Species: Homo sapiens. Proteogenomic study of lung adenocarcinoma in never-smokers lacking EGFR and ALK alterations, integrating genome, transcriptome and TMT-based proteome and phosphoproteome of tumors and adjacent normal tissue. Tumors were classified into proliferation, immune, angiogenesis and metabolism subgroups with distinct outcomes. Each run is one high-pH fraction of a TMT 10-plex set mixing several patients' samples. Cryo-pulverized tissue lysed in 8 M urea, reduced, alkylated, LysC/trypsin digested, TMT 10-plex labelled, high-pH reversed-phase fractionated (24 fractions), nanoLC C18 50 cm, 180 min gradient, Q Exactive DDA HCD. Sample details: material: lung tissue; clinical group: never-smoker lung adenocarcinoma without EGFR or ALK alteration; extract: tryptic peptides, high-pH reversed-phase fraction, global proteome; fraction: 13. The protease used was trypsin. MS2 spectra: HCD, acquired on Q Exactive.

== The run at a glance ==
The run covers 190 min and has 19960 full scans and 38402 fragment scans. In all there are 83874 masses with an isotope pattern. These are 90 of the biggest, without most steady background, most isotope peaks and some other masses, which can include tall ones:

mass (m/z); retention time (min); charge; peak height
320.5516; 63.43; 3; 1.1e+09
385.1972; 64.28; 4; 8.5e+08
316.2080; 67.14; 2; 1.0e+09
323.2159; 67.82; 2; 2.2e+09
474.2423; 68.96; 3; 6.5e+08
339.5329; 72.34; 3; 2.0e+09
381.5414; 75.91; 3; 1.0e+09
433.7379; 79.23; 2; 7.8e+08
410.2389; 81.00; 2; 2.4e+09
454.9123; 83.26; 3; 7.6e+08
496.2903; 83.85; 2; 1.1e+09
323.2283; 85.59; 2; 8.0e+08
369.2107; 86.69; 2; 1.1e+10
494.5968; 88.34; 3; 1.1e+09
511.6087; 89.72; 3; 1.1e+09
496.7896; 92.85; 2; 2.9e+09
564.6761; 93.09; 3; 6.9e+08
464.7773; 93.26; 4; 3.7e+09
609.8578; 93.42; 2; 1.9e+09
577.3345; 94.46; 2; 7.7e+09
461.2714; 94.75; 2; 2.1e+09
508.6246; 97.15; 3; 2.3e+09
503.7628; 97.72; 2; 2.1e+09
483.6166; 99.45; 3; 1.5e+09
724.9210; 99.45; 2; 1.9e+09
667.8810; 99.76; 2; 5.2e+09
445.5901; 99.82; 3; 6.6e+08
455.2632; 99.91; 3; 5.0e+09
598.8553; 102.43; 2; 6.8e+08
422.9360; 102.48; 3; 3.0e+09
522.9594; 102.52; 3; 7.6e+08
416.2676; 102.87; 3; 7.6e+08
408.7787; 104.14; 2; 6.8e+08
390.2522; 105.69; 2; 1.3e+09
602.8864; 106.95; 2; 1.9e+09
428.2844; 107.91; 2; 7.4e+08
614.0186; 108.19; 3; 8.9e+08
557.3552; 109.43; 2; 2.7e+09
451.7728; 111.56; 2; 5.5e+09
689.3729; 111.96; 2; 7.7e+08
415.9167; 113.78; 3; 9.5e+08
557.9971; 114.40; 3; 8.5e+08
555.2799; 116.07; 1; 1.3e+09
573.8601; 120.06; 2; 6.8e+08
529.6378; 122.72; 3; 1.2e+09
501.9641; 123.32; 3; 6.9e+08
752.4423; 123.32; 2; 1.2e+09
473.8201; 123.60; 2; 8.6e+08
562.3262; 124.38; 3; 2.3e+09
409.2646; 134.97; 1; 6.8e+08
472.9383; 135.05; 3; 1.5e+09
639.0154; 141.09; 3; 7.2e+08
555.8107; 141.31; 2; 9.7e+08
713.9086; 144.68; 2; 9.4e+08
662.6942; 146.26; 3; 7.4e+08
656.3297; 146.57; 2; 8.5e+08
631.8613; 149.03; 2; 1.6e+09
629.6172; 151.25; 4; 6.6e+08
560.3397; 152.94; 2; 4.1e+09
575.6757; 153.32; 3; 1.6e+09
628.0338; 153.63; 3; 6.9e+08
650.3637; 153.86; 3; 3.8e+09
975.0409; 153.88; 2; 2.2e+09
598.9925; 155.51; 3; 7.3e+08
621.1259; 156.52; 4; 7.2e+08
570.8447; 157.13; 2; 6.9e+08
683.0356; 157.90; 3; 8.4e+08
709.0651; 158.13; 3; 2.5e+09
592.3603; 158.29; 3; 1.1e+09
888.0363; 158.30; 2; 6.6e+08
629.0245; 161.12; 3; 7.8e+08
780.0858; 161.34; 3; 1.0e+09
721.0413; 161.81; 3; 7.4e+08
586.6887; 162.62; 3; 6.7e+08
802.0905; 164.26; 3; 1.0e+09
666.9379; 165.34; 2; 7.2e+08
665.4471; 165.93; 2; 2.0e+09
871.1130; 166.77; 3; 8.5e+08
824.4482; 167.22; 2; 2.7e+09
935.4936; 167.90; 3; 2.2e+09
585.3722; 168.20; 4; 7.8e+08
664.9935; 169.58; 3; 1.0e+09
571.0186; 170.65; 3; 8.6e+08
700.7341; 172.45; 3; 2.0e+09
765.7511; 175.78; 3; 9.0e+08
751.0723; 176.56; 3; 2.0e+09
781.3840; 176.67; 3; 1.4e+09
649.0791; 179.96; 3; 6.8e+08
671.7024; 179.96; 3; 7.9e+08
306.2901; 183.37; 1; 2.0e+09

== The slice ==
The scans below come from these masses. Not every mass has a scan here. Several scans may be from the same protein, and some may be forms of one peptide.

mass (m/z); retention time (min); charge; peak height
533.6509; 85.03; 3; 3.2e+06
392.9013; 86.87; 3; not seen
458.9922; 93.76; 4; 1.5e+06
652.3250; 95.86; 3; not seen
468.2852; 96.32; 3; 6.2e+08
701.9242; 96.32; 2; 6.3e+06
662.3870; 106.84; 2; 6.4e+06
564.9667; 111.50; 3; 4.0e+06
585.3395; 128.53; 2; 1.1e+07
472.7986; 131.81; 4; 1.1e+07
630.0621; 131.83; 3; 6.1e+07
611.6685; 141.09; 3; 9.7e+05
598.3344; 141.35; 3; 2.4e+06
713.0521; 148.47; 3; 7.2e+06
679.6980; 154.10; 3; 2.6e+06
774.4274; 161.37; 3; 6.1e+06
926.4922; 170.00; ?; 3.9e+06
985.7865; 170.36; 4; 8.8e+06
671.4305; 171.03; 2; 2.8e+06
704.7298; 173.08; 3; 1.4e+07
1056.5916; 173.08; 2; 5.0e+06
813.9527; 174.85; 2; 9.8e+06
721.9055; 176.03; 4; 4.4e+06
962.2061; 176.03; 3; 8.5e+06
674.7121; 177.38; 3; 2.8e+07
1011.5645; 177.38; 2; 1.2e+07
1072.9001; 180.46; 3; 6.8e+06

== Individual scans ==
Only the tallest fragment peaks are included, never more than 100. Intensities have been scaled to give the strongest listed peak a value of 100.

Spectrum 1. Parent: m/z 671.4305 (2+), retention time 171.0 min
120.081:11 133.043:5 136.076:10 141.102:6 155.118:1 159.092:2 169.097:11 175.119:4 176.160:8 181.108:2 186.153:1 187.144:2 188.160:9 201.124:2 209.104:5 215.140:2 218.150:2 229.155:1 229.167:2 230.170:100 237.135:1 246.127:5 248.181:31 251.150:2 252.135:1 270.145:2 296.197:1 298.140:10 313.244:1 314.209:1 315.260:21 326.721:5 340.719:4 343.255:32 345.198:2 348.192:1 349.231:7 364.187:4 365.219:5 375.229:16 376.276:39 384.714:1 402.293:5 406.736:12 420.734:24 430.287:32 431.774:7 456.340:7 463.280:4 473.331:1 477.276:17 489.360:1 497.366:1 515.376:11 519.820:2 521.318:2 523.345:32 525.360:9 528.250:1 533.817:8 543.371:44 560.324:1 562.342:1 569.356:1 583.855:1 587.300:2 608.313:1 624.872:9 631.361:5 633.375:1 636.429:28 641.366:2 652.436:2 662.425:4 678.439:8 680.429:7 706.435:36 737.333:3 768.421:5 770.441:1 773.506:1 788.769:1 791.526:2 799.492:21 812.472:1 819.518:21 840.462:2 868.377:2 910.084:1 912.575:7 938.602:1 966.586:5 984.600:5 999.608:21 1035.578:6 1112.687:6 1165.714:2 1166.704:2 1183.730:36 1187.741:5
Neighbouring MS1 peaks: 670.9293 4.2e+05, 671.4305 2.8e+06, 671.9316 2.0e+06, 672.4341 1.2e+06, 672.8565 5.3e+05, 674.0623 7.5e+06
Fragment annotation: 376.276 = y1, 523.345 = y2, 636.429 = y3, 799.492 = y4, 912.575 = y5, 999.608 = y6, 343.255 = b1, 430.287 = b2, 543.371 = b3, 706.435 = b4, 819.518 = b5, 966.586 = b6, 525.360 = b3-H2O, 315.260 = a1, 402.293 = a2, 515.376 = a3, 678.439 = a4, 791.526 = a5, 662.425 = prec-H2O^2+, 201.124 = internal SL, 364.187 = internal SLY, 120.081 = F immonium, 136.076 = Y immonium, 230.170 = tag ion
Candidates:
- (tmt)-LSLYLFK(tmt) (prob. 99%)
Protein: Ras GTPase-activating-like protein IQGAP1 (IQGAP1, P46940) (or a close relative)

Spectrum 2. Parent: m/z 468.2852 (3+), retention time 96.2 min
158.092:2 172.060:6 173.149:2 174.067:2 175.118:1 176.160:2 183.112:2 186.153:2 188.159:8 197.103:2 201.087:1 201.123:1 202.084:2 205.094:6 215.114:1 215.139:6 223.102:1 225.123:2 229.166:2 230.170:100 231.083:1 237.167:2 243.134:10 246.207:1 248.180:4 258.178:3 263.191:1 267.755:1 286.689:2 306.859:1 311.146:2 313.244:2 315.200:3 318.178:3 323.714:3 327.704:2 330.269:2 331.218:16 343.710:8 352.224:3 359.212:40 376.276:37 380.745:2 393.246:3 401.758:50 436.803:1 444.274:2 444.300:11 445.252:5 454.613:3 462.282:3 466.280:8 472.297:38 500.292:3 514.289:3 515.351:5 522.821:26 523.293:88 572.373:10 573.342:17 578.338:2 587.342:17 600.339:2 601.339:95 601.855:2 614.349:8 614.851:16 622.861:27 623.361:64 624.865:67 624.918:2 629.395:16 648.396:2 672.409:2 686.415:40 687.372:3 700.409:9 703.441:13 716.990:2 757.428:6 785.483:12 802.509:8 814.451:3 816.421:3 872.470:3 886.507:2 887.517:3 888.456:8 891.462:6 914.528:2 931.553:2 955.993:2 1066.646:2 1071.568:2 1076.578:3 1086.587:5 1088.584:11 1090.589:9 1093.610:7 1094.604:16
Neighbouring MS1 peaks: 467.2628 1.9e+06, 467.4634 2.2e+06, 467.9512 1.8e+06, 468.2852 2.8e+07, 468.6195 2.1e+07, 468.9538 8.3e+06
Fragment annotation: 376.276 = y1, 323.714 = y4^2+, 703.441 = y5, 352.224 = y5^2+, 802.509 = y6, 401.758 = y6^2+, 931.553 = y7, 466.280 = y7^2+, 522.821 = y8^2+, 359.212 = b1, 472.297 = b2, 601.339 = b3, 700.409 = b4, 757.428 = b5, 814.451 = b6, 514.289 = b8^2+, 515.351 = y2-NH3, 258.178 = y2-NH3^2+, 572.373 = y3-NH3, 286.689 = y3-NH3^2+, 629.395 = y4-NH3, 315.200 = y4-NH3^2+, 686.415 = y5-NH3, 343.710 = y5-NH3^2+, 785.483 = y6-NH3, 393.246 = y6-NH3^2+, 914.528 = y7-NH3, 331.218 = a1, 444.300 = a2, 573.342 = a3, 672.409 = a4, 462.282 = prec-H2O^3+, 215.139 = internal IE-CO, 225.123 = internal IE-H2O, 243.134 = internal IE, 230.170 = tag ion
Candidates:
- (tmt)-EIEVGGGRK(tmt) (prob. 99%)
Protein: Small ribosomal subunit protein eS7 (RPS7, P62081)

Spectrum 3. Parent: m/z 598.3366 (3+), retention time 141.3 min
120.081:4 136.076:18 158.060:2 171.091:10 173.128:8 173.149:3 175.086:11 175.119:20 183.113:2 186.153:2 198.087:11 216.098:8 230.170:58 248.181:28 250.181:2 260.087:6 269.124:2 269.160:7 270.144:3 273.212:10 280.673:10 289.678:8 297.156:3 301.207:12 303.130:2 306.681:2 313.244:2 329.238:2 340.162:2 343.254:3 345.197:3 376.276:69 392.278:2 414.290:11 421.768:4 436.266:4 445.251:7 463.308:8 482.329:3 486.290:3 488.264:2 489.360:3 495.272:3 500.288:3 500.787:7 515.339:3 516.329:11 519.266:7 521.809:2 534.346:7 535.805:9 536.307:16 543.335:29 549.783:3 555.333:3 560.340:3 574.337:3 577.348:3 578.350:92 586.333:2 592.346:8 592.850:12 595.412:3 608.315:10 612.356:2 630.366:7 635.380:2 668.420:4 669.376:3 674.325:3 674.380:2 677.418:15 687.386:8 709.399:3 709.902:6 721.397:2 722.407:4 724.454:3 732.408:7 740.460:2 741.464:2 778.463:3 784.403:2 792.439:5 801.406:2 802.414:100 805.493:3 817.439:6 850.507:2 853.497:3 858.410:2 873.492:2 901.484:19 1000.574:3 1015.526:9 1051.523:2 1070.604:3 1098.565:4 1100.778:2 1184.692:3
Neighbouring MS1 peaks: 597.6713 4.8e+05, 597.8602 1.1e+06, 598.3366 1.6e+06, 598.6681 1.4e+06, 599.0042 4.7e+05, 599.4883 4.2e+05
Fragment annotation: 376.276 = y1, 578.350 = y2, 289.678 = y2^2+, 677.418 = y3, 778.463 = y4, 301.207 = b1, 414.290 = b2, 543.335 = b3, 630.366 = b4, 687.386 = b5, 802.414 = b6, 901.484 = b7, 1015.526 = b8, 560.340 = y2-H2O, 612.356 = b4-H2O, 669.376 = b5-H2O, 784.403 = b6-H2O, 1098.565 = b9-H2O, 273.212 = a1, 515.339 = a3, 873.492 = a7, 198.087 = internal NT-H2O, 216.098 = internal NT, 260.087 = internal SGD, 230.170 = tag ion
Candidates:
- (tmt)-ALESGDVNTVW(ox)K(tmt) (prob. 90%)
Protein: Ras GTPase-activating-like protein IQGAP1 (IQGAP1, P46940)

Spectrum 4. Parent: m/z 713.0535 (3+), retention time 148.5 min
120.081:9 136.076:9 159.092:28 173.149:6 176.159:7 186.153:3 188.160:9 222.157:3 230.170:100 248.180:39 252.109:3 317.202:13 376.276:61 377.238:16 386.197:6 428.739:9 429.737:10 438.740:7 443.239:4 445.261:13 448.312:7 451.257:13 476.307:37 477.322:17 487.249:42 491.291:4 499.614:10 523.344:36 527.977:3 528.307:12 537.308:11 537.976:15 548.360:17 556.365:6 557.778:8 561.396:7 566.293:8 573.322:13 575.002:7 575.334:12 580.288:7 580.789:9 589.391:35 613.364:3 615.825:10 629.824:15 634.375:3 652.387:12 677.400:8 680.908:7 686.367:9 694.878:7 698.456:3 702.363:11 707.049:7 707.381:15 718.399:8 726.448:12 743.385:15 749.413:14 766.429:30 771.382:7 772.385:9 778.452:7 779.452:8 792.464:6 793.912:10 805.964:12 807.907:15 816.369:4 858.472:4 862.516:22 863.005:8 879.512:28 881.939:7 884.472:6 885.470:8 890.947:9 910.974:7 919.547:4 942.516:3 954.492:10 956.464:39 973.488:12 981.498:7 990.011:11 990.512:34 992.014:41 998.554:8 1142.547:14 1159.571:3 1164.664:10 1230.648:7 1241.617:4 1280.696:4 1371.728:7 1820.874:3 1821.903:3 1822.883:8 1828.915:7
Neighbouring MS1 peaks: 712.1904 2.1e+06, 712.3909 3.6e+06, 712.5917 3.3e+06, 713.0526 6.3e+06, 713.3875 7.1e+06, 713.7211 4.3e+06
Fragment annotation: 376.276 = y1, 523.344 = y2, 652.387 = y3, 766.429 = y4, 879.512 = y5, 1164.664 = y7, 718.399 = y9^2+, 910.974 = y12^2+, 317.202 = b1, 445.261 = b2, 573.322 = b3, 702.363 = b4, 858.472 = b5, 429.737 = b5^2+, 973.488 = b6, 487.249 = b6^2+, 1159.571 = b7, 580.288 = b7^2+, 629.824 = b8^2+, 1371.728 = b9, 686.367 = b9^2+, 743.385 = b10^2+, 807.907 = b11^2+, 634.375 = y3-H2O, 956.464 = b6-NH3, 1142.547 = b7-NH3, 1241.617 = b8-NH3, 707.049 = prec-H2O^3+, 707.381 = prec-NH3^3+, 120.081 = F immonium, 159.092 = W immonium, 230.170 = tag ion, 580.789 = b7^2+ 13C
Candidates:
- (tmt)-SQQERDWVLNEFK(tmt) (prob. 99%)
Protein: Probable ATP-dependent RNA helicase DDX5 (DDX5, P17844)

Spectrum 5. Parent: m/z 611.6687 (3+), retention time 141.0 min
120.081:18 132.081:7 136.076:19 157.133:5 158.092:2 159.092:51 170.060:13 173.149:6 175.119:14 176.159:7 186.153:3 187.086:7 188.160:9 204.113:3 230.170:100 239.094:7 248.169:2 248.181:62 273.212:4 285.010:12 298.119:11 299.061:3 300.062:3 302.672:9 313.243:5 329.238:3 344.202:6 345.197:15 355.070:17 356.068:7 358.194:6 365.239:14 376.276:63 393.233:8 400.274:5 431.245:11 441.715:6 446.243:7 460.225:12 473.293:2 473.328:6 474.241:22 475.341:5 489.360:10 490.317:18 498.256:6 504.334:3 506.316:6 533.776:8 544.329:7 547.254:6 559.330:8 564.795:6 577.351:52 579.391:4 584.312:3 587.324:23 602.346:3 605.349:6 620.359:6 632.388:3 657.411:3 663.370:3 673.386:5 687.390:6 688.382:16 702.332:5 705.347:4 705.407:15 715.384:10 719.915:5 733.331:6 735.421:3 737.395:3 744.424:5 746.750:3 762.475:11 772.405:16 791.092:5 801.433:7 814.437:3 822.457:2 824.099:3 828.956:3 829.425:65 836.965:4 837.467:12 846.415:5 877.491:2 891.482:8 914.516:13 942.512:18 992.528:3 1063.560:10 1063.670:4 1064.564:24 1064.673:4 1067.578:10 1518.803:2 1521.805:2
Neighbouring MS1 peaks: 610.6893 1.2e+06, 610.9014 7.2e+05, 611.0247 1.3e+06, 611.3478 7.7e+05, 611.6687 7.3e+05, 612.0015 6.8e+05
Fragment annotation: 376.276 = y1, 490.317 = y2, 577.351 = y3, 705.407 = y4, 891.482 = y5, 446.243 = y5^2+, 345.197 = b1, 474.241 = b2, 587.324 = b3, 715.384 = b4, 772.405 = b5, 829.425 = b6, 942.512 = b7, 473.293 = y2-NH3, 687.390 = y4-H2O, 688.382 = y4-NH3, 344.202 = y4-H2O^2+, 559.330 = a3, 801.433 = a6, 914.516 = a7, 159.092 = W immonium, 230.170 = tag ion
Candidates:
- (tmt)-DEIQGGIWQSNK(tmt) (prob. 99%)
Protein: Ras GTPase-activating-like protein IQGAP1 (IQGAP1, P46940)

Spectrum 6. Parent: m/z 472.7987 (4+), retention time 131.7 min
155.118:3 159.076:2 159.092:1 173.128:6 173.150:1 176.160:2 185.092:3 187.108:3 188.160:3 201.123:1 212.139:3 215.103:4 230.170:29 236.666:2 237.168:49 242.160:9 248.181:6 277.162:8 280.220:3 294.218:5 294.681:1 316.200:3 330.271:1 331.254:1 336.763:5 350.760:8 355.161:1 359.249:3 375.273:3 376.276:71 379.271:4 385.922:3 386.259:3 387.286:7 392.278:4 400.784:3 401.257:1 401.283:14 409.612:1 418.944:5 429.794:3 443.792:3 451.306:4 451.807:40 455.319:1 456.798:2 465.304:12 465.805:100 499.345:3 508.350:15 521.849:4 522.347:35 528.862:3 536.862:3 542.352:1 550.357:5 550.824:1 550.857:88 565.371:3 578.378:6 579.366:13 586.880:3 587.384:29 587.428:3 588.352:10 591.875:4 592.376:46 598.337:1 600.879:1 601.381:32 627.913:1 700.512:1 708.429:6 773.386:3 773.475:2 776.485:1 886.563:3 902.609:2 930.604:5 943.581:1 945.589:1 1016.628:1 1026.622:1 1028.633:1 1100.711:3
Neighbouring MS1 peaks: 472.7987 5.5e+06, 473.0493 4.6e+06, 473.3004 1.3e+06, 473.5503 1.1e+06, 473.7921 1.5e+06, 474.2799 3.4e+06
Fragment annotation: 376.276 = y1, 237.168 = y2^2+, 588.352 = y3, 294.681 = y3^2+, 587.428 = b1, 294.218 = b1^2+, 700.512 = b2, 350.760 = b2^2+, 401.283 = b3^2+, 930.604 = b4, 465.805 = b4^2+, 522.347 = b5^2+, 1100.711 = b6, 550.857 = b6^2+, 601.381 = b7^2+, 708.429 = b9^2+, 359.249 = y1-NH3, 455.319 = y2-H2O, 392.278 = b3-H2O^2+, 456.798 = b4-H2O^2+, 592.376 = b7-H2O^2+, 902.609 = a4, 159.076 = internal GT, 173.128 = internal TV-CO, 187.108 = internal VD-CO, 201.123 = internal TV, 215.103 = internal VD, 230.170 = tag ion
Candidates:
- (tmt)-K(tmt)LTELGTVDPK(tmt) (prob. 99%)
Protein: Ras GTPase-activating-like protein IQGAP1 (IQGAP1, P46940)

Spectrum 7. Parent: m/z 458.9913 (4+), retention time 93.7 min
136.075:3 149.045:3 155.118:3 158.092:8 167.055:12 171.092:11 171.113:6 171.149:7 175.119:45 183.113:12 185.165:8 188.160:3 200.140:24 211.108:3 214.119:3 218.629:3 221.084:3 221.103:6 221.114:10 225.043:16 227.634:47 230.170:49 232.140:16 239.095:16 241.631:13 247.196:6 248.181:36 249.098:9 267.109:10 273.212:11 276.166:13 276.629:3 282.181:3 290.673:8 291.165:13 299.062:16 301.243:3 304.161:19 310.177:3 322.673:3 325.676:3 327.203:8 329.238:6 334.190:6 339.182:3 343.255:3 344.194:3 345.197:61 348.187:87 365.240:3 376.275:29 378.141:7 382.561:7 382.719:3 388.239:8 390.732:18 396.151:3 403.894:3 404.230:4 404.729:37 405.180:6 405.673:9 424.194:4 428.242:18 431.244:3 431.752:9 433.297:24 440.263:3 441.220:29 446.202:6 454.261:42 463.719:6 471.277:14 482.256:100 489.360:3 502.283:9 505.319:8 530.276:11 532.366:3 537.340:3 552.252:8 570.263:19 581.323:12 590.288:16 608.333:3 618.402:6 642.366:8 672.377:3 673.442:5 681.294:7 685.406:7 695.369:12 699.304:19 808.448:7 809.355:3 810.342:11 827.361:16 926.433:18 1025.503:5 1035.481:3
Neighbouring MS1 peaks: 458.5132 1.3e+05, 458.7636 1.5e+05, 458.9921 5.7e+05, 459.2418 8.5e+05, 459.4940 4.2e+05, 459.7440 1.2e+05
Fragment annotation: 175.119 = y1, 304.161 = y2, 441.220 = y3, 221.114 = y3^2+, 570.263 = y4, 699.304 = y5, 827.361 = y6, 926.433 = y7, 463.719 = y7^2+, 1025.503 = y8, 345.197 = b1, 482.256 = b2, 241.631 = b2^2+, 581.323 = b3, 291.165 = b3^2+, 695.369 = b4, 348.187 = b4^2+, 808.448 = b5, 404.729 = b5^2+, 454.261 = b6^2+, 158.092 = y1-NH3, 424.194 = y3-NH3, 552.252 = y4-H2O, 276.629 = y4-H2O^2+, 681.294 = y5-H2O, 809.355 = y6-H2O, 810.342 = y6-NH3, 405.180 = y6-H2O^2+, 405.673 = y6-NH3^2+, 339.182 = b4-H2O^2+, 214.119 = internal VN, 249.098 = internal EH-H2O, 267.109 = internal EH, 327.203 = internal VNL, 378.141 = internal EEH-H2O, 396.151 = internal EEH, 230.170 = tag ion
Candidates:
- (tmt)-DHVNLVVQEEHER (prob. 99%)
Protein: Ras GTPase-activating-like protein IQGAP1 (IQGAP1, P46940)

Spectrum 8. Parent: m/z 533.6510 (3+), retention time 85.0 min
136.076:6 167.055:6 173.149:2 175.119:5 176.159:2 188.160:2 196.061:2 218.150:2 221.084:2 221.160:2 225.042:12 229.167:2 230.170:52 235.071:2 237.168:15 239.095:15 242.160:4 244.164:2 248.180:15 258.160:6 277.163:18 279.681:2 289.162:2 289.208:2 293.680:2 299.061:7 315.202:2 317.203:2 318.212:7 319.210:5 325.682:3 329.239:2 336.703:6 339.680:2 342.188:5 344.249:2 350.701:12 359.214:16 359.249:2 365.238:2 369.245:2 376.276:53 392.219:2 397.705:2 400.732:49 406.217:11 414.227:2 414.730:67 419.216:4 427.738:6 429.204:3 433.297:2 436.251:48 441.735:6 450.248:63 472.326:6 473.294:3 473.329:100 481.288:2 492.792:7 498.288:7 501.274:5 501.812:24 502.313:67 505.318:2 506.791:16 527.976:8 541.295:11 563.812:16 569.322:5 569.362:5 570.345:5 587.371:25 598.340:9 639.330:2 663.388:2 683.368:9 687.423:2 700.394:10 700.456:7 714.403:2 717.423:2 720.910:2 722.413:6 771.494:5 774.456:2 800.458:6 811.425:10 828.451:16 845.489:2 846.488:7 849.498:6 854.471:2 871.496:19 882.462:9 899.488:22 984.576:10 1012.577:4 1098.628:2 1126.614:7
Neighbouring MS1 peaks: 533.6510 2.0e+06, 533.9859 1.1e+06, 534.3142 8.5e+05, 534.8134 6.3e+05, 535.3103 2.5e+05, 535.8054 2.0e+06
Fragment annotation: 376.276 = y1, 473.329 = y2, 237.168 = y2^2+, 587.371 = y3, 700.456 = y4, 771.494 = y5, 258.160 = b2^2+, 293.680 = b3^2+, 700.394 = b4, 350.701 = b4^2+, 828.451 = b5, 414.730 = b5^2+, 899.488 = b6, 450.248 = b6^2+, 1012.577 = b7, 506.791 = b7^2+, 1126.614 = b8, 563.812 = b8^2+, 359.249 = y1-NH3, 569.362 = y3-H2O, 570.345 = y3-NH3, 598.340 = y9-H2O^2+, 498.288 = b2-NH3, 569.322 = b3-NH3, 683.368 = b4-NH3, 342.188 = b4-NH3^2+, 811.425 = b5-NH3, 406.217 = b5-NH3^2+, 882.462 = b6-NH3, 441.735 = b6-NH3^2+, 800.458 = a5, 871.496 = a6, 984.576 = a7, 1098.628 = a8, 527.976 = prec-NH3^3+, 230.170 = tag ion
Candidates:
- (tmt)-REANQAINPK(tmt) (prob. 99%)
Protein: Probable ATP-dependent RNA helicase DDX5 (DDX5, P17844)

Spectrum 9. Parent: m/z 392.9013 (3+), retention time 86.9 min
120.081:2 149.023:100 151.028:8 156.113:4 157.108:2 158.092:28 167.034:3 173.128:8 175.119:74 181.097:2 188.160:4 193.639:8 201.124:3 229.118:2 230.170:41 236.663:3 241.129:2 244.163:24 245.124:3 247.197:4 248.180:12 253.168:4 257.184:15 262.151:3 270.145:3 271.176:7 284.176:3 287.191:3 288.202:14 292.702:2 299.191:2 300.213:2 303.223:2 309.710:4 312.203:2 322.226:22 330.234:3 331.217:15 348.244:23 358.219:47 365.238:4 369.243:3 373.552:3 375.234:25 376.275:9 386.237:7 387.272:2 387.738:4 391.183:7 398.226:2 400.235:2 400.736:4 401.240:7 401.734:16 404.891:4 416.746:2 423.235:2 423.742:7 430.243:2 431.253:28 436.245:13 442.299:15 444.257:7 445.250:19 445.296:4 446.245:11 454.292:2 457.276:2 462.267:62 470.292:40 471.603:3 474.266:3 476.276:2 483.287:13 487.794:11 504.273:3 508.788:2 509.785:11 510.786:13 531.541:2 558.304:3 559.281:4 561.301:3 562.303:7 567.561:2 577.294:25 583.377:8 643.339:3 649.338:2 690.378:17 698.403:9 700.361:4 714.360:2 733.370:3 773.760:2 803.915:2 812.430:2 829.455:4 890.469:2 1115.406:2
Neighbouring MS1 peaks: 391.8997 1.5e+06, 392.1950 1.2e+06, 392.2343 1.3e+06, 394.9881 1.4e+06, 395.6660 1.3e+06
Fragment annotation: 175.119 = y1, 288.202 = y2, 375.234 = y3, 462.267 = y4, 577.294 = y5, 690.378 = y6, 423.742 = y7^2+, 331.217 = b1, 244.163 = b2^2+, 358.219 = b4^2+, 401.734 = b5^2+, 445.250 = b6^2+, 157.108 = y1-H2O, 158.092 = y1-NH3, 271.176 = y2-NH3, 444.257 = y4-H2O, 559.281 = y5-H2O, 829.455 = y7-NH3, 470.292 = b2-NH3, 583.377 = b3-NH3, 698.403 = b4-NH3, 436.245 = b6-H2O^2+, 303.223 = a1, 173.128 = internal SI-CO, 201.124 = internal SI, 229.118 = internal LD, 230.170 = tag ion
Candidates:
- (tmt)-TRLDSSIR (prob. 99%)
Protein: Ras GTPase-activating-like protein IQGAP1 (IQGAP1, P46940)

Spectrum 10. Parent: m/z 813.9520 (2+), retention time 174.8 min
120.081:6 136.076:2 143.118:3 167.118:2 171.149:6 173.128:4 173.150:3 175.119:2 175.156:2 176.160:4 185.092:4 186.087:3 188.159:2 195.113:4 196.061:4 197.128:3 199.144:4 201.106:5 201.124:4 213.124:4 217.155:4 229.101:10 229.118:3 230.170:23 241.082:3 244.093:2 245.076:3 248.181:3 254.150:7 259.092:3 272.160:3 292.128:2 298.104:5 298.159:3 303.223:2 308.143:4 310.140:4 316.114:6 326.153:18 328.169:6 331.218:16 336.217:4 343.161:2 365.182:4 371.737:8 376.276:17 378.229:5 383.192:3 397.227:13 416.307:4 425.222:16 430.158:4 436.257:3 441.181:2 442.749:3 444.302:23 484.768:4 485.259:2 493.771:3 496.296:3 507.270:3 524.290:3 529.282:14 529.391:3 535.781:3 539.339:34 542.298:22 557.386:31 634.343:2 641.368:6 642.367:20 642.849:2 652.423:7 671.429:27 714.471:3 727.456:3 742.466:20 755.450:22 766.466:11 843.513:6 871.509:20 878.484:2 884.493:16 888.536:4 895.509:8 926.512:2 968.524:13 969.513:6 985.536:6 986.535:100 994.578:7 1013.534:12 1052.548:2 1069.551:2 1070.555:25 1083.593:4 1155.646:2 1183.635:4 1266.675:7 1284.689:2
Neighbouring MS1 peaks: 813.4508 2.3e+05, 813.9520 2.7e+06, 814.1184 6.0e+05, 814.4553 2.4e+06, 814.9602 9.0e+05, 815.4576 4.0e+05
Fragment annotation: 217.155 = y2, 641.368 = y6, 331.218 = b1, 444.302 = b2, 557.386 = b3, 671.429 = b4, 742.466 = b5, 871.509 = b6, 986.535 = b7, 1083.593 = b8, 199.144 = y2-H2O, 968.524 = b7-H2O, 969.513 = b7-NH3, 303.223 = a1, 416.307 = a2, 529.391 = a3, 714.471 = a5, 843.513 = a6, 298.104 = internal AED-H2O, 310.140 = internal DPP, 316.114 = internal AED, 326.153 = internal PPM, 328.169 = internal PMV, 425.222 = internal PPMV, 430.158 = internal NAED, 441.181 = internal DPPM, 524.290 = internal PPMVV, 230.170 = tag ion
Candidates:
- (tmt)-TLINAEDPPMVVV (prob. 99%)
Protein: Ras GTPase-activating-like protein IQGAP1 (IQGAP1, P46940)

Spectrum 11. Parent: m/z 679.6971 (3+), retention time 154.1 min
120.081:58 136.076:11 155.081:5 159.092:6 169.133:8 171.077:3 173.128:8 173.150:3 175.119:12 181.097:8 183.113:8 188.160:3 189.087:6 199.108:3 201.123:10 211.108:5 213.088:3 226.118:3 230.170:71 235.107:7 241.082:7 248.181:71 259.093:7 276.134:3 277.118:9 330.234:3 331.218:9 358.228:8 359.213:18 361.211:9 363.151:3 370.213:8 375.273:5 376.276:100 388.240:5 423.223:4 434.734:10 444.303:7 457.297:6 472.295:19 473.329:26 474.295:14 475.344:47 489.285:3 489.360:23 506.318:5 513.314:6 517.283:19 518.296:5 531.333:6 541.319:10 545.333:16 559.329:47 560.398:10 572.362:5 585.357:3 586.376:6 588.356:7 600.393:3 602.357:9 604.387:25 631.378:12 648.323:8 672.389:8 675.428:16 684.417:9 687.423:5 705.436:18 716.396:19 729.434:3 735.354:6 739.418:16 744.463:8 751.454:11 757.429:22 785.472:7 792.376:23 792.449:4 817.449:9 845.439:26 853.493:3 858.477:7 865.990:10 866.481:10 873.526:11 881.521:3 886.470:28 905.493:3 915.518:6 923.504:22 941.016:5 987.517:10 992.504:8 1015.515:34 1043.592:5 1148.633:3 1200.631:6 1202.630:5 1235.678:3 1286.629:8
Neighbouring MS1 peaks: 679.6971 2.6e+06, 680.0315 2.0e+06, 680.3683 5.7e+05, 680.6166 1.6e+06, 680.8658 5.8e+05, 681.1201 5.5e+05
Fragment annotation: 376.276 = y1, 475.344 = y2, 604.387 = y3, 751.454 = y4, 866.481 = y5, 923.504 = y6, 359.213 = b1, 472.295 = b2, 559.329 = b3, 757.429 = b5, 886.470 = b6, 1015.515 = b7, 1286.629 = b10, 586.376 = y3-H2O, 905.493 = y6-H2O, 541.319 = b3-H2O, 739.418 = b5-H2O, 331.218 = a1, 444.303 = a2, 531.333 = a3, 729.434 = a5, 858.477 = a6, 987.517 = a7, 120.081 = F immonium, 230.170 = tag ion
Candidates:
- (tmt)-EISPTEEVGDFEVK(tmt) (prob. 99%)
Protein: Ras GTPase-activating-like protein IQGAP1 (IQGAP1, P46940)

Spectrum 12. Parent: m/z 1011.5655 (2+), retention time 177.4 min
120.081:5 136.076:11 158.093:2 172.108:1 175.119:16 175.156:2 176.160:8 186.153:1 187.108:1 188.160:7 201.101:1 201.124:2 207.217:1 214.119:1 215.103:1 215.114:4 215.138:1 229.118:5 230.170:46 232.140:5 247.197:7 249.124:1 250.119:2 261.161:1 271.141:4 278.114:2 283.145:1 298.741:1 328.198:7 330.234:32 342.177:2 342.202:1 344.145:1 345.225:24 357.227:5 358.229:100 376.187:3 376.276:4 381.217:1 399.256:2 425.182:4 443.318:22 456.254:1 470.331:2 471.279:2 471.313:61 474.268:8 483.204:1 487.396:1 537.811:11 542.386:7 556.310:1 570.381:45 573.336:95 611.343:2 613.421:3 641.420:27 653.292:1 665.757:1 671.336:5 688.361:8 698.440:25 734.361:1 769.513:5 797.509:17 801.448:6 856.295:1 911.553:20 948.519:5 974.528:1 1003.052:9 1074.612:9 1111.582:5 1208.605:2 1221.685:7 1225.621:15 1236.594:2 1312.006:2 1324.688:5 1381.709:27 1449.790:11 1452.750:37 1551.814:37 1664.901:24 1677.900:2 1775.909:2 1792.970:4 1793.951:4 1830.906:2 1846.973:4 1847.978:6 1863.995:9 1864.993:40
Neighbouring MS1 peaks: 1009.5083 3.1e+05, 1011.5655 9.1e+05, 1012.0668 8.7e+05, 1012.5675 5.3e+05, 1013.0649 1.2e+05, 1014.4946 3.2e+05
Fragment annotation: 175.119 = y1, 232.140 = y2, 345.225 = y3, 474.268 = y4, 573.336 = y5, 688.361 = y6, 801.448 = y7, 948.519 = y8, 1111.582 = y9, 1225.621 = y10, 1324.688 = y11, 1381.709 = y12, 1452.750 = y13, 1551.814 = y14, 1664.901 = y15, 358.229 = b1, 471.313 = b2, 570.381 = b3, 641.420 = b4, 698.440 = b5, 797.509 = b6, 911.553 = b7, 1074.612 = b8, 1221.685 = b9, 1449.790 = b11, 1677.900 = b13, 158.093 = y1-NH3, 215.114 = y2-NH3, 328.198 = y3-NH3, 456.254 = y4-H2O, 556.310 = y5-NH3, 671.336 = y6-NH3, 1208.605 = y10-NH3, 330.234 = a1, 443.318 = a2, 542.386 = a3, 613.421 = a4, 769.513 = a6, 1003.052 = prec-NH3^2+, 187.108 = internal DV-CO, 201.124 = internal LD-CO, 214.119 = internal VN, 215.103 = internal DV, 229.118 = internal LD, 250.119 = internal NY-CO, 261.161 = internal FL, 271.141 = internal GVN, 278.114 = internal NY, 342.177 = internal AGVN, 342.202 = internal VEL, 344.145 = internal DVE, 376.187 = internal FLD, 425.182 = internal NYF, 120.081 = F immonium, 136.076 = Y immonium, 230.170 = tag ion
Candidates:
- (tmt)-QIVAGVNYFLDVELGR (prob. 99%)
Protein: Cystatin-C (CST3, P01034)

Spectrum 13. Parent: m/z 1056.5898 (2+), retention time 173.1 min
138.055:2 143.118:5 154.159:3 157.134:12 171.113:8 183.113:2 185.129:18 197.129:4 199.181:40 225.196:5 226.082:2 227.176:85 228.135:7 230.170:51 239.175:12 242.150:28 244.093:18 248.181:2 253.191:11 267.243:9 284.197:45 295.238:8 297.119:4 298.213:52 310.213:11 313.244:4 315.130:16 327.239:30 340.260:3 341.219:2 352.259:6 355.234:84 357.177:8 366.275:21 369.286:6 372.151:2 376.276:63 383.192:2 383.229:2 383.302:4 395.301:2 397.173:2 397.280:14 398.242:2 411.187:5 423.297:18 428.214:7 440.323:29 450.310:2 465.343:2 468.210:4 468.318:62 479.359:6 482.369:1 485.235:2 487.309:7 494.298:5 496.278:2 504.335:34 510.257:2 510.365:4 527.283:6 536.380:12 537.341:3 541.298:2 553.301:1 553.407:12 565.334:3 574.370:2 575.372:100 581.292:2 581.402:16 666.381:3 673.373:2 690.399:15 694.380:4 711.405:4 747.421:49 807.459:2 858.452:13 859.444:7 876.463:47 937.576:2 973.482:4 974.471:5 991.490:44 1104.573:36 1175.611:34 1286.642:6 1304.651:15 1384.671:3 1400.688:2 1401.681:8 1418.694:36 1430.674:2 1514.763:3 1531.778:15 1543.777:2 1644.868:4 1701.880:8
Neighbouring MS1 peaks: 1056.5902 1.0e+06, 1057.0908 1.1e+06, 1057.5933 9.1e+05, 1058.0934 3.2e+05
Fragment annotation: 376.276 = y1, 504.335 = y2, 575.372 = y3, 690.399 = y4, 747.421 = y5, 876.463 = y6, 991.490 = y7, 1104.573 = y8, 1175.611 = y9, 1304.651 = y10, 1418.694 = y11, 1531.778 = y12, 1644.868 = y13, 1701.880 = y14, 227.176 = b2, 298.213 = b3, 468.318 = b5, 581.402 = b6, 937.576 = b9, 487.309 = y2-NH3, 673.373 = y4-NH3, 858.452 = y6-H2O, 859.444 = y6-NH3, 973.482 = y7-H2O, 974.471 = y7-NH3, 1286.642 = y10-H2O, 1400.688 = y11-H2O, 1401.681 = y11-NH3, 1514.763 = y12-NH3, 450.310 = b5-H2O, 199.181 = a2, 440.323 = a5, 553.407 = a6, 143.118 = internal IG-CO, 157.134 = internal LA-CO, 171.113 = internal IG, 185.129 = internal LA, 226.082 = internal NE-H2O, 228.135 = internal IN, 242.150 = internal AIG, 244.093 = internal NE, 284.197 = internal IGL, 297.119 = internal NEA-H2O, 315.130 = internal NEA, 341.219 = internal LIN, 355.234 = internal LAIG, 357.177 = internal INE, 372.151 = internal GDAQ, 397.280 = internal IGLI, 398.242 = internal GLIN, 428.214 = internal INEA, 230.170 = tag ion
Candidates:
- ILAIGLINEALDEGDAQK(tmt) (prob. 99%)
Protein: Ras GTPase-activating-like protein IQGAP1 (IQGAP1, P46940)

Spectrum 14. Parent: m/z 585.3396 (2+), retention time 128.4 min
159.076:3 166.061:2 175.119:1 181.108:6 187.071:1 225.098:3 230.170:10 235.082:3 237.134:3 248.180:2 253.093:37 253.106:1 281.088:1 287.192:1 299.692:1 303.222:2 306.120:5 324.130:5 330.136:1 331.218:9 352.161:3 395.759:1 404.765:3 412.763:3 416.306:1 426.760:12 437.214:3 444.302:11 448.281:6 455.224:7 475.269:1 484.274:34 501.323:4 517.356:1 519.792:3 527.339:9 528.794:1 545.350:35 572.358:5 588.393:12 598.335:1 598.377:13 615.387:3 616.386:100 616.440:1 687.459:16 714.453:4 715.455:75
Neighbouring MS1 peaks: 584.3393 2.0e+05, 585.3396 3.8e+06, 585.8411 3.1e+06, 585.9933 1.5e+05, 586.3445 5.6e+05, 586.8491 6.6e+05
Fragment annotation: 455.224 = y4, 331.218 = b1, 444.302 = b2, 545.350 = b3, 616.386 = b4, 715.455 = b5, 426.760 = b6^2+, 484.274 = b7^2+, 519.792 = b8^2+, 437.214 = y4-H2O, 527.339 = b3-H2O, 598.377 = b4-H2O, 475.269 = b7-H2O^2+, 303.222 = a1, 416.306 = a2, 517.356 = a3, 588.393 = a4, 687.459 = a5, 159.076 = internal DA-CO, 187.071 = internal DA, 225.098 = internal HD-CO, 237.134 = internal VH, 253.093 = internal HD, 324.130 = internal HDA, 352.161 = internal VHD, 230.170 = tag ion
Candidates:
- (tmt)-TLTAVHDAI (prob. 99%)
Protein: Small ribosomal subunit protein eS7 (RPS7, P62081)

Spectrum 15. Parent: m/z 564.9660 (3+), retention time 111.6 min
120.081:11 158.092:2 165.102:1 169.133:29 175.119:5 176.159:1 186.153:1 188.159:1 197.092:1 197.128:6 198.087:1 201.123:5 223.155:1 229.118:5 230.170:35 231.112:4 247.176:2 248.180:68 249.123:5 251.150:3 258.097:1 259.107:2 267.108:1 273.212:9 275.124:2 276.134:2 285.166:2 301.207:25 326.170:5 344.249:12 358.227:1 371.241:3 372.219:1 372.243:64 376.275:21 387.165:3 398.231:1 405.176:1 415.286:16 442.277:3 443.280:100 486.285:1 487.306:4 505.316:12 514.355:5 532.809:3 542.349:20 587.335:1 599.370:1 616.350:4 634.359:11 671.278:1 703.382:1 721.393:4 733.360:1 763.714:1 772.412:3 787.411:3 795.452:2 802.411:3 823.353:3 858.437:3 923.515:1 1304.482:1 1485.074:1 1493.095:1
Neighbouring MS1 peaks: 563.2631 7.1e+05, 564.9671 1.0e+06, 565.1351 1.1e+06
Fragment annotation: none
Candidates: not identified

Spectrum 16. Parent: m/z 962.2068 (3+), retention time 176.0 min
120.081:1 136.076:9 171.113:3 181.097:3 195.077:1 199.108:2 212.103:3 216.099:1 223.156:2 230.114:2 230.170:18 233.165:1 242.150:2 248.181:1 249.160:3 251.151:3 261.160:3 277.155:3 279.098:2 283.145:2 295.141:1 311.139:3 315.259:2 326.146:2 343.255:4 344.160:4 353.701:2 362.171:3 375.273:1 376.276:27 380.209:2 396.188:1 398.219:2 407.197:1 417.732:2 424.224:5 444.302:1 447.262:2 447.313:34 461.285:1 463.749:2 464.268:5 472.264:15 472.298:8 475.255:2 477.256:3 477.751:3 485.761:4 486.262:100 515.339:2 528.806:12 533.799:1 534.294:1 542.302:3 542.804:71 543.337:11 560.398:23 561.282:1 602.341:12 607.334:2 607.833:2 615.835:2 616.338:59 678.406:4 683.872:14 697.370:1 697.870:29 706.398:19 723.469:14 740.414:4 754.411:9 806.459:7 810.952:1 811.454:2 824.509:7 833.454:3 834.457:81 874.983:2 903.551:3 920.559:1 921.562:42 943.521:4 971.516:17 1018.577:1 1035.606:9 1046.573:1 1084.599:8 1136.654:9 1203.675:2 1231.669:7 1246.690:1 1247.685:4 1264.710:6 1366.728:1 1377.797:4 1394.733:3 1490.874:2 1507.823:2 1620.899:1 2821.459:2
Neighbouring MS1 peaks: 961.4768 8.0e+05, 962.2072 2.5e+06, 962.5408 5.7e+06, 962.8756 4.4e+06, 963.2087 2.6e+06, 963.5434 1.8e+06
Fragment annotation: 376.276 = y1, 447.313 = y2, 560.398 = y3, 824.509 = y5, 921.562 = y6, 461.285 = y6^2+, 1035.606 = y7, 1136.654 = y8, 1264.710 = y9, 1377.797 = y10, 1490.874 = y11, 343.255 = b1, 472.298 = b2, 543.337 = b3, 706.398 = b4, 834.457 = b5, 971.516 = b6, 486.262 = b6^2+, 1084.599 = b7, 542.804 = b7^2+, 1231.669 = b8, 616.338 = b8^2+, 1394.733 = b9, 697.870 = b9^2+, 1507.823 = b10, 754.411 = b10^2+, 1620.899 = b11, 810.952 = b11^2+, 874.983 = b12^2+, 903.551 = y6-H2O, 1018.577 = y7-NH3, 1246.690 = y9-H2O, 1247.685 = y9-NH3, 477.256 = b6-H2O^2+, 477.751 = b6-NH3^2+, 533.799 = b7-H2O^2+, 534.294 = b7-NH3^2+, 607.334 = b8-H2O^2+, 315.259 = a1, 444.302 = a2, 515.339 = a3, 678.406 = a4, 806.459 = a5, 943.521 = a6, 1203.675 = a8, 171.113 = internal PT-CO, 181.097 = internal PT-H2O, 199.108 = internal PT, 212.103 = internal NP, 216.099 = internal TN, 223.156 = internal HL-CO, 230.114 = internal QT, 233.165 = internal LF-CO, 242.150 = internal LQ, 249.160 = internal YL-CO, 251.151 = internal HL, 261.160 = internal LF, 277.155 = internal YL, 283.145 = internal FY-CO, 311.139 = internal FY, 344.160 = internal PTY-H2O, 362.171 = internal PTY, 398.219 = internal HLF, 424.224 = internal LFY, 475.255 = internal PTYL, 561.282 = internal HLFY, 120.081 = F immonium, 136.076 = Y immonium, 230.170 = tag ion, 607.833 = b8-H2O^2+ 13C, 811.454 = b11^2+ 13C
Candidates:
- (tmt)-LEAYQHLFYLLQTNPTYLAK(tmt) (prob. 99%)
Protein: Ras GTPase-activating-like protein IQGAP1 (IQGAP1, P46940)

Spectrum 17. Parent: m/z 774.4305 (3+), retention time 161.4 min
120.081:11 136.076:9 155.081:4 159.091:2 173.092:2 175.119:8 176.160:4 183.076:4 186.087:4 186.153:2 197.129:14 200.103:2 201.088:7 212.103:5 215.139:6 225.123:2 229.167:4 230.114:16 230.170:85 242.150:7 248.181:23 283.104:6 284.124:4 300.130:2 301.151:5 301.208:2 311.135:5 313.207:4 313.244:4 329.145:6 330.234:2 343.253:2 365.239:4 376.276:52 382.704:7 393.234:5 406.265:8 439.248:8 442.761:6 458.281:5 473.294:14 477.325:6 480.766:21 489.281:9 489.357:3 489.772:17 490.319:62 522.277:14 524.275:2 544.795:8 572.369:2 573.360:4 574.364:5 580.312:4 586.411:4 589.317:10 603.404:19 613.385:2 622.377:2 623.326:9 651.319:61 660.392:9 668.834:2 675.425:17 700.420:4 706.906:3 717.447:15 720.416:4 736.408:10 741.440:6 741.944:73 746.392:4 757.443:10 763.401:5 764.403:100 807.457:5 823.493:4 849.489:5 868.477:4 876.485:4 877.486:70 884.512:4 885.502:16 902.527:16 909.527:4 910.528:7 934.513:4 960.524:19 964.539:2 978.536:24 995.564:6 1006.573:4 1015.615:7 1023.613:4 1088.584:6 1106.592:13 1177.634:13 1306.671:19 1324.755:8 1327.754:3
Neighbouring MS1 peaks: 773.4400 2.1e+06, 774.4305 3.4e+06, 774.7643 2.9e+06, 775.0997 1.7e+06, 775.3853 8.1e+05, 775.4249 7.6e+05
Fragment annotation: 376.276 = y1, 490.319 = y2, 603.404 = y3, 717.447 = y4, 902.527 = y6, 1015.615 = y7, 393.234 = b1, 522.277 = b2, 651.319 = b3, 764.403 = b4, 877.486 = b5, 978.536 = b6, 1106.592 = b7, 1177.634 = b8, 1306.671 = b9, 473.294 = y2-NH3, 700.420 = y4-NH3, 757.443 = y5-NH3, 885.502 = y6-NH3, 746.392 = b4-H2O, 960.524 = b6-H2O, 1088.584 = b7-H2O, 365.239 = a1, 623.326 = a3, 736.408 = a4, 849.489 = a5, 173.092 = internal AE-CO, 183.076 = internal AE-H2O, 186.087 = internal QG, 197.129 = internal LT-H2O, 200.103 = internal QA, 201.088 = internal AE, 212.103 = internal TQ-H2O, 215.139 = internal LT, 230.114 = internal TQ, 242.150 = internal IQ, 300.130 = internal QGN, 301.151 = internal TQA, 311.135 = internal QAE-H2O, 329.145 = internal QAE, 136.076 = Y immonium, 230.170 = tag ion
Candidates:
- (tmt)-YEELLTQAEIQGNINK(tmt) (prob. 99%)
Protein: Ras GTPase-activating-like protein IQGAP1 (IQGAP1, P46940) (or a close relative)

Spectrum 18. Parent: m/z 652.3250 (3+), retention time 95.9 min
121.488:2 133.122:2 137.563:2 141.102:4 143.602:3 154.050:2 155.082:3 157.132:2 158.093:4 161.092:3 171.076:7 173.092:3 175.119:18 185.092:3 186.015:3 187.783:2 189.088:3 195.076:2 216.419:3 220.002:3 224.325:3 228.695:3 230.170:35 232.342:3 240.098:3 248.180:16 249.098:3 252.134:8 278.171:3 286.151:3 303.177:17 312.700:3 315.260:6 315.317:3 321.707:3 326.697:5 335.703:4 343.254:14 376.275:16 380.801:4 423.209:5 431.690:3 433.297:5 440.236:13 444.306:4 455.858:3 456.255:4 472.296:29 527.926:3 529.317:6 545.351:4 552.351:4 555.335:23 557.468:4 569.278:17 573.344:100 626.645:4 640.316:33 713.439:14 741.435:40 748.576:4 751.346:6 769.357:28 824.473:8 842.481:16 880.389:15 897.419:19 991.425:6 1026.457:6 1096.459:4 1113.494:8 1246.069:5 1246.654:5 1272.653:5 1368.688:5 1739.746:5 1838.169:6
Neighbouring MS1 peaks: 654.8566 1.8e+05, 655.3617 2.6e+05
Fragment annotation: 175.119 = y1, 303.177 = y2, 440.236 = y3, 569.278 = y4, 640.316 = y5, 769.357 = y6, 897.419 = y7, 1026.457 = y8, 1113.494 = y9, 343.254 = b1, 472.296 = b2, 573.344 = b3, 741.435 = b5, 842.481 = b6, 158.093 = y1-NH3, 286.151 = y2-NH3, 423.209 = y3-NH3, 751.346 = y6-H2O, 880.389 = y7-NH3, 1096.459 = y9-NH3, 555.335 = b3-H2O, 824.473 = b6-H2O, 1368.688 = b11-H2O, 315.260 = a1, 444.306 = a2, 545.351 = a3, 713.439 = a5, 155.082 = internal AT-H2O, 161.092 = internal TS-CO, 171.076 = internal TS-H2O, 173.092 = internal AT, 189.088 = internal TS, 230.170 = tag ion
Candidates:
- (tmt)-LETPATSEQEAEHQR (prob. 99%)
Protein: Ras GTPase-activating-like protein IQGAP1 (IQGAP1, P46940)

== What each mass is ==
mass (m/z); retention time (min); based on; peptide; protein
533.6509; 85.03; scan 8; (tmt)-REANQAINPK(tmt); DDX5
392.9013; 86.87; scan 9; (tmt)-TRLDSSIR; IQGAP1
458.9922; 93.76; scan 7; (tmt)-DHVNLVVQEEHER; IQGAP1
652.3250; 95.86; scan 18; (tmt)-LETPATSEQEAEHQR; IQGAP1
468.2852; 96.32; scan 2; (tmt)-EIEVGGGRK(tmt); RPS7
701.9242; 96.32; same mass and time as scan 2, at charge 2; (tmt)-EIEVGGGRK(tmt); RPS7
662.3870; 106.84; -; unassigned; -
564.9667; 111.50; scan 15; unassigned; -
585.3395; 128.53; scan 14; (tmt)-TLTAVHDAI; RPS7
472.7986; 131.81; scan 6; (tmt)-K(tmt)LTELGTVDPK(tmt); IQGAP1
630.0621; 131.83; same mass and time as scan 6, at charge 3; (tmt)-K(tmt)LTELGTVDPK(tmt); IQGAP1
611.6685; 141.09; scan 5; (tmt)-DEIQGGIWQSNK(tmt); IQGAP1
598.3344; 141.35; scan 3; (tmt)-ALESGDVNTVW(ox)K(tmt); IQGAP1
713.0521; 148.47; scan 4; (tmt)-SQQERDWVLNEFK(tmt); DDX5
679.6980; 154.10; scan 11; (tmt)-EISPTEEVGDFEVK(tmt); IQGAP1
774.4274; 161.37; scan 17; (tmt)-YEELLTQAEIQGNINK(tmt); IQGAP1 (or a close relative)
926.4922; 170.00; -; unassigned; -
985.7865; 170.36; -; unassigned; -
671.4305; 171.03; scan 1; (tmt)-LSLYLFK(tmt); IQGAP1 (or a close relative)
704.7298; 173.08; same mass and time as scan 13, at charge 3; ILAIGLINEALDEGDAQK(tmt); IQGAP1
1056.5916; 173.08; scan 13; ILAIGLINEALDEGDAQK(tmt); IQGAP1
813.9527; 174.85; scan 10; (tmt)-TLINAEDPPMVVV; IQGAP1
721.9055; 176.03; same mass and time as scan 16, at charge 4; (tmt)-LEAYQHLFYLLQTNPTYLAK(tmt); IQGAP1
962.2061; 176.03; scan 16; (tmt)-LEAYQHLFYLLQTNPTYLAK(tmt); IQGAP1
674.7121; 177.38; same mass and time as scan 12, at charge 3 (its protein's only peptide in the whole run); (tmt)-QIVAGVNYFLDVELGR; CST3 (rests on one peptide)
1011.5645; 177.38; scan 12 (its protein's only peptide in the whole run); (tmt)-QIVAGVNYFLDVELGR; CST3 (rests on one peptide)
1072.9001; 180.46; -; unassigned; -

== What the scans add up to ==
- Scans 1, 3, 5, 6, 7, 9, 10, 11, 13, 16, 17 and 18: 12 peptides of Ras GTPase-activating-like protein IQGAP1 (IQGAP1, P46940). These scans cover residues 155-161, 287-302, 466-477, 526-556, 604-615, 857-869, 969-988, 1129-1136, 1408-1422, 1465-1475 and 1591-1604 of its 1657 residues. 2 of the peptides could also come from a close relative.
- Scans 2 and 14: 2 peptides of Small ribosomal subunit protein eS7 (RPS7, P62081). These scans cover residues 50-58 and 121-129 of its 194 residues.
- Scans 4 and 8: 2 peptides of Probable ATP-dependent RNA helicase DDX5 (DDX5, P17844). These scans cover residues 376-388 and 461-470 of its 614 residues.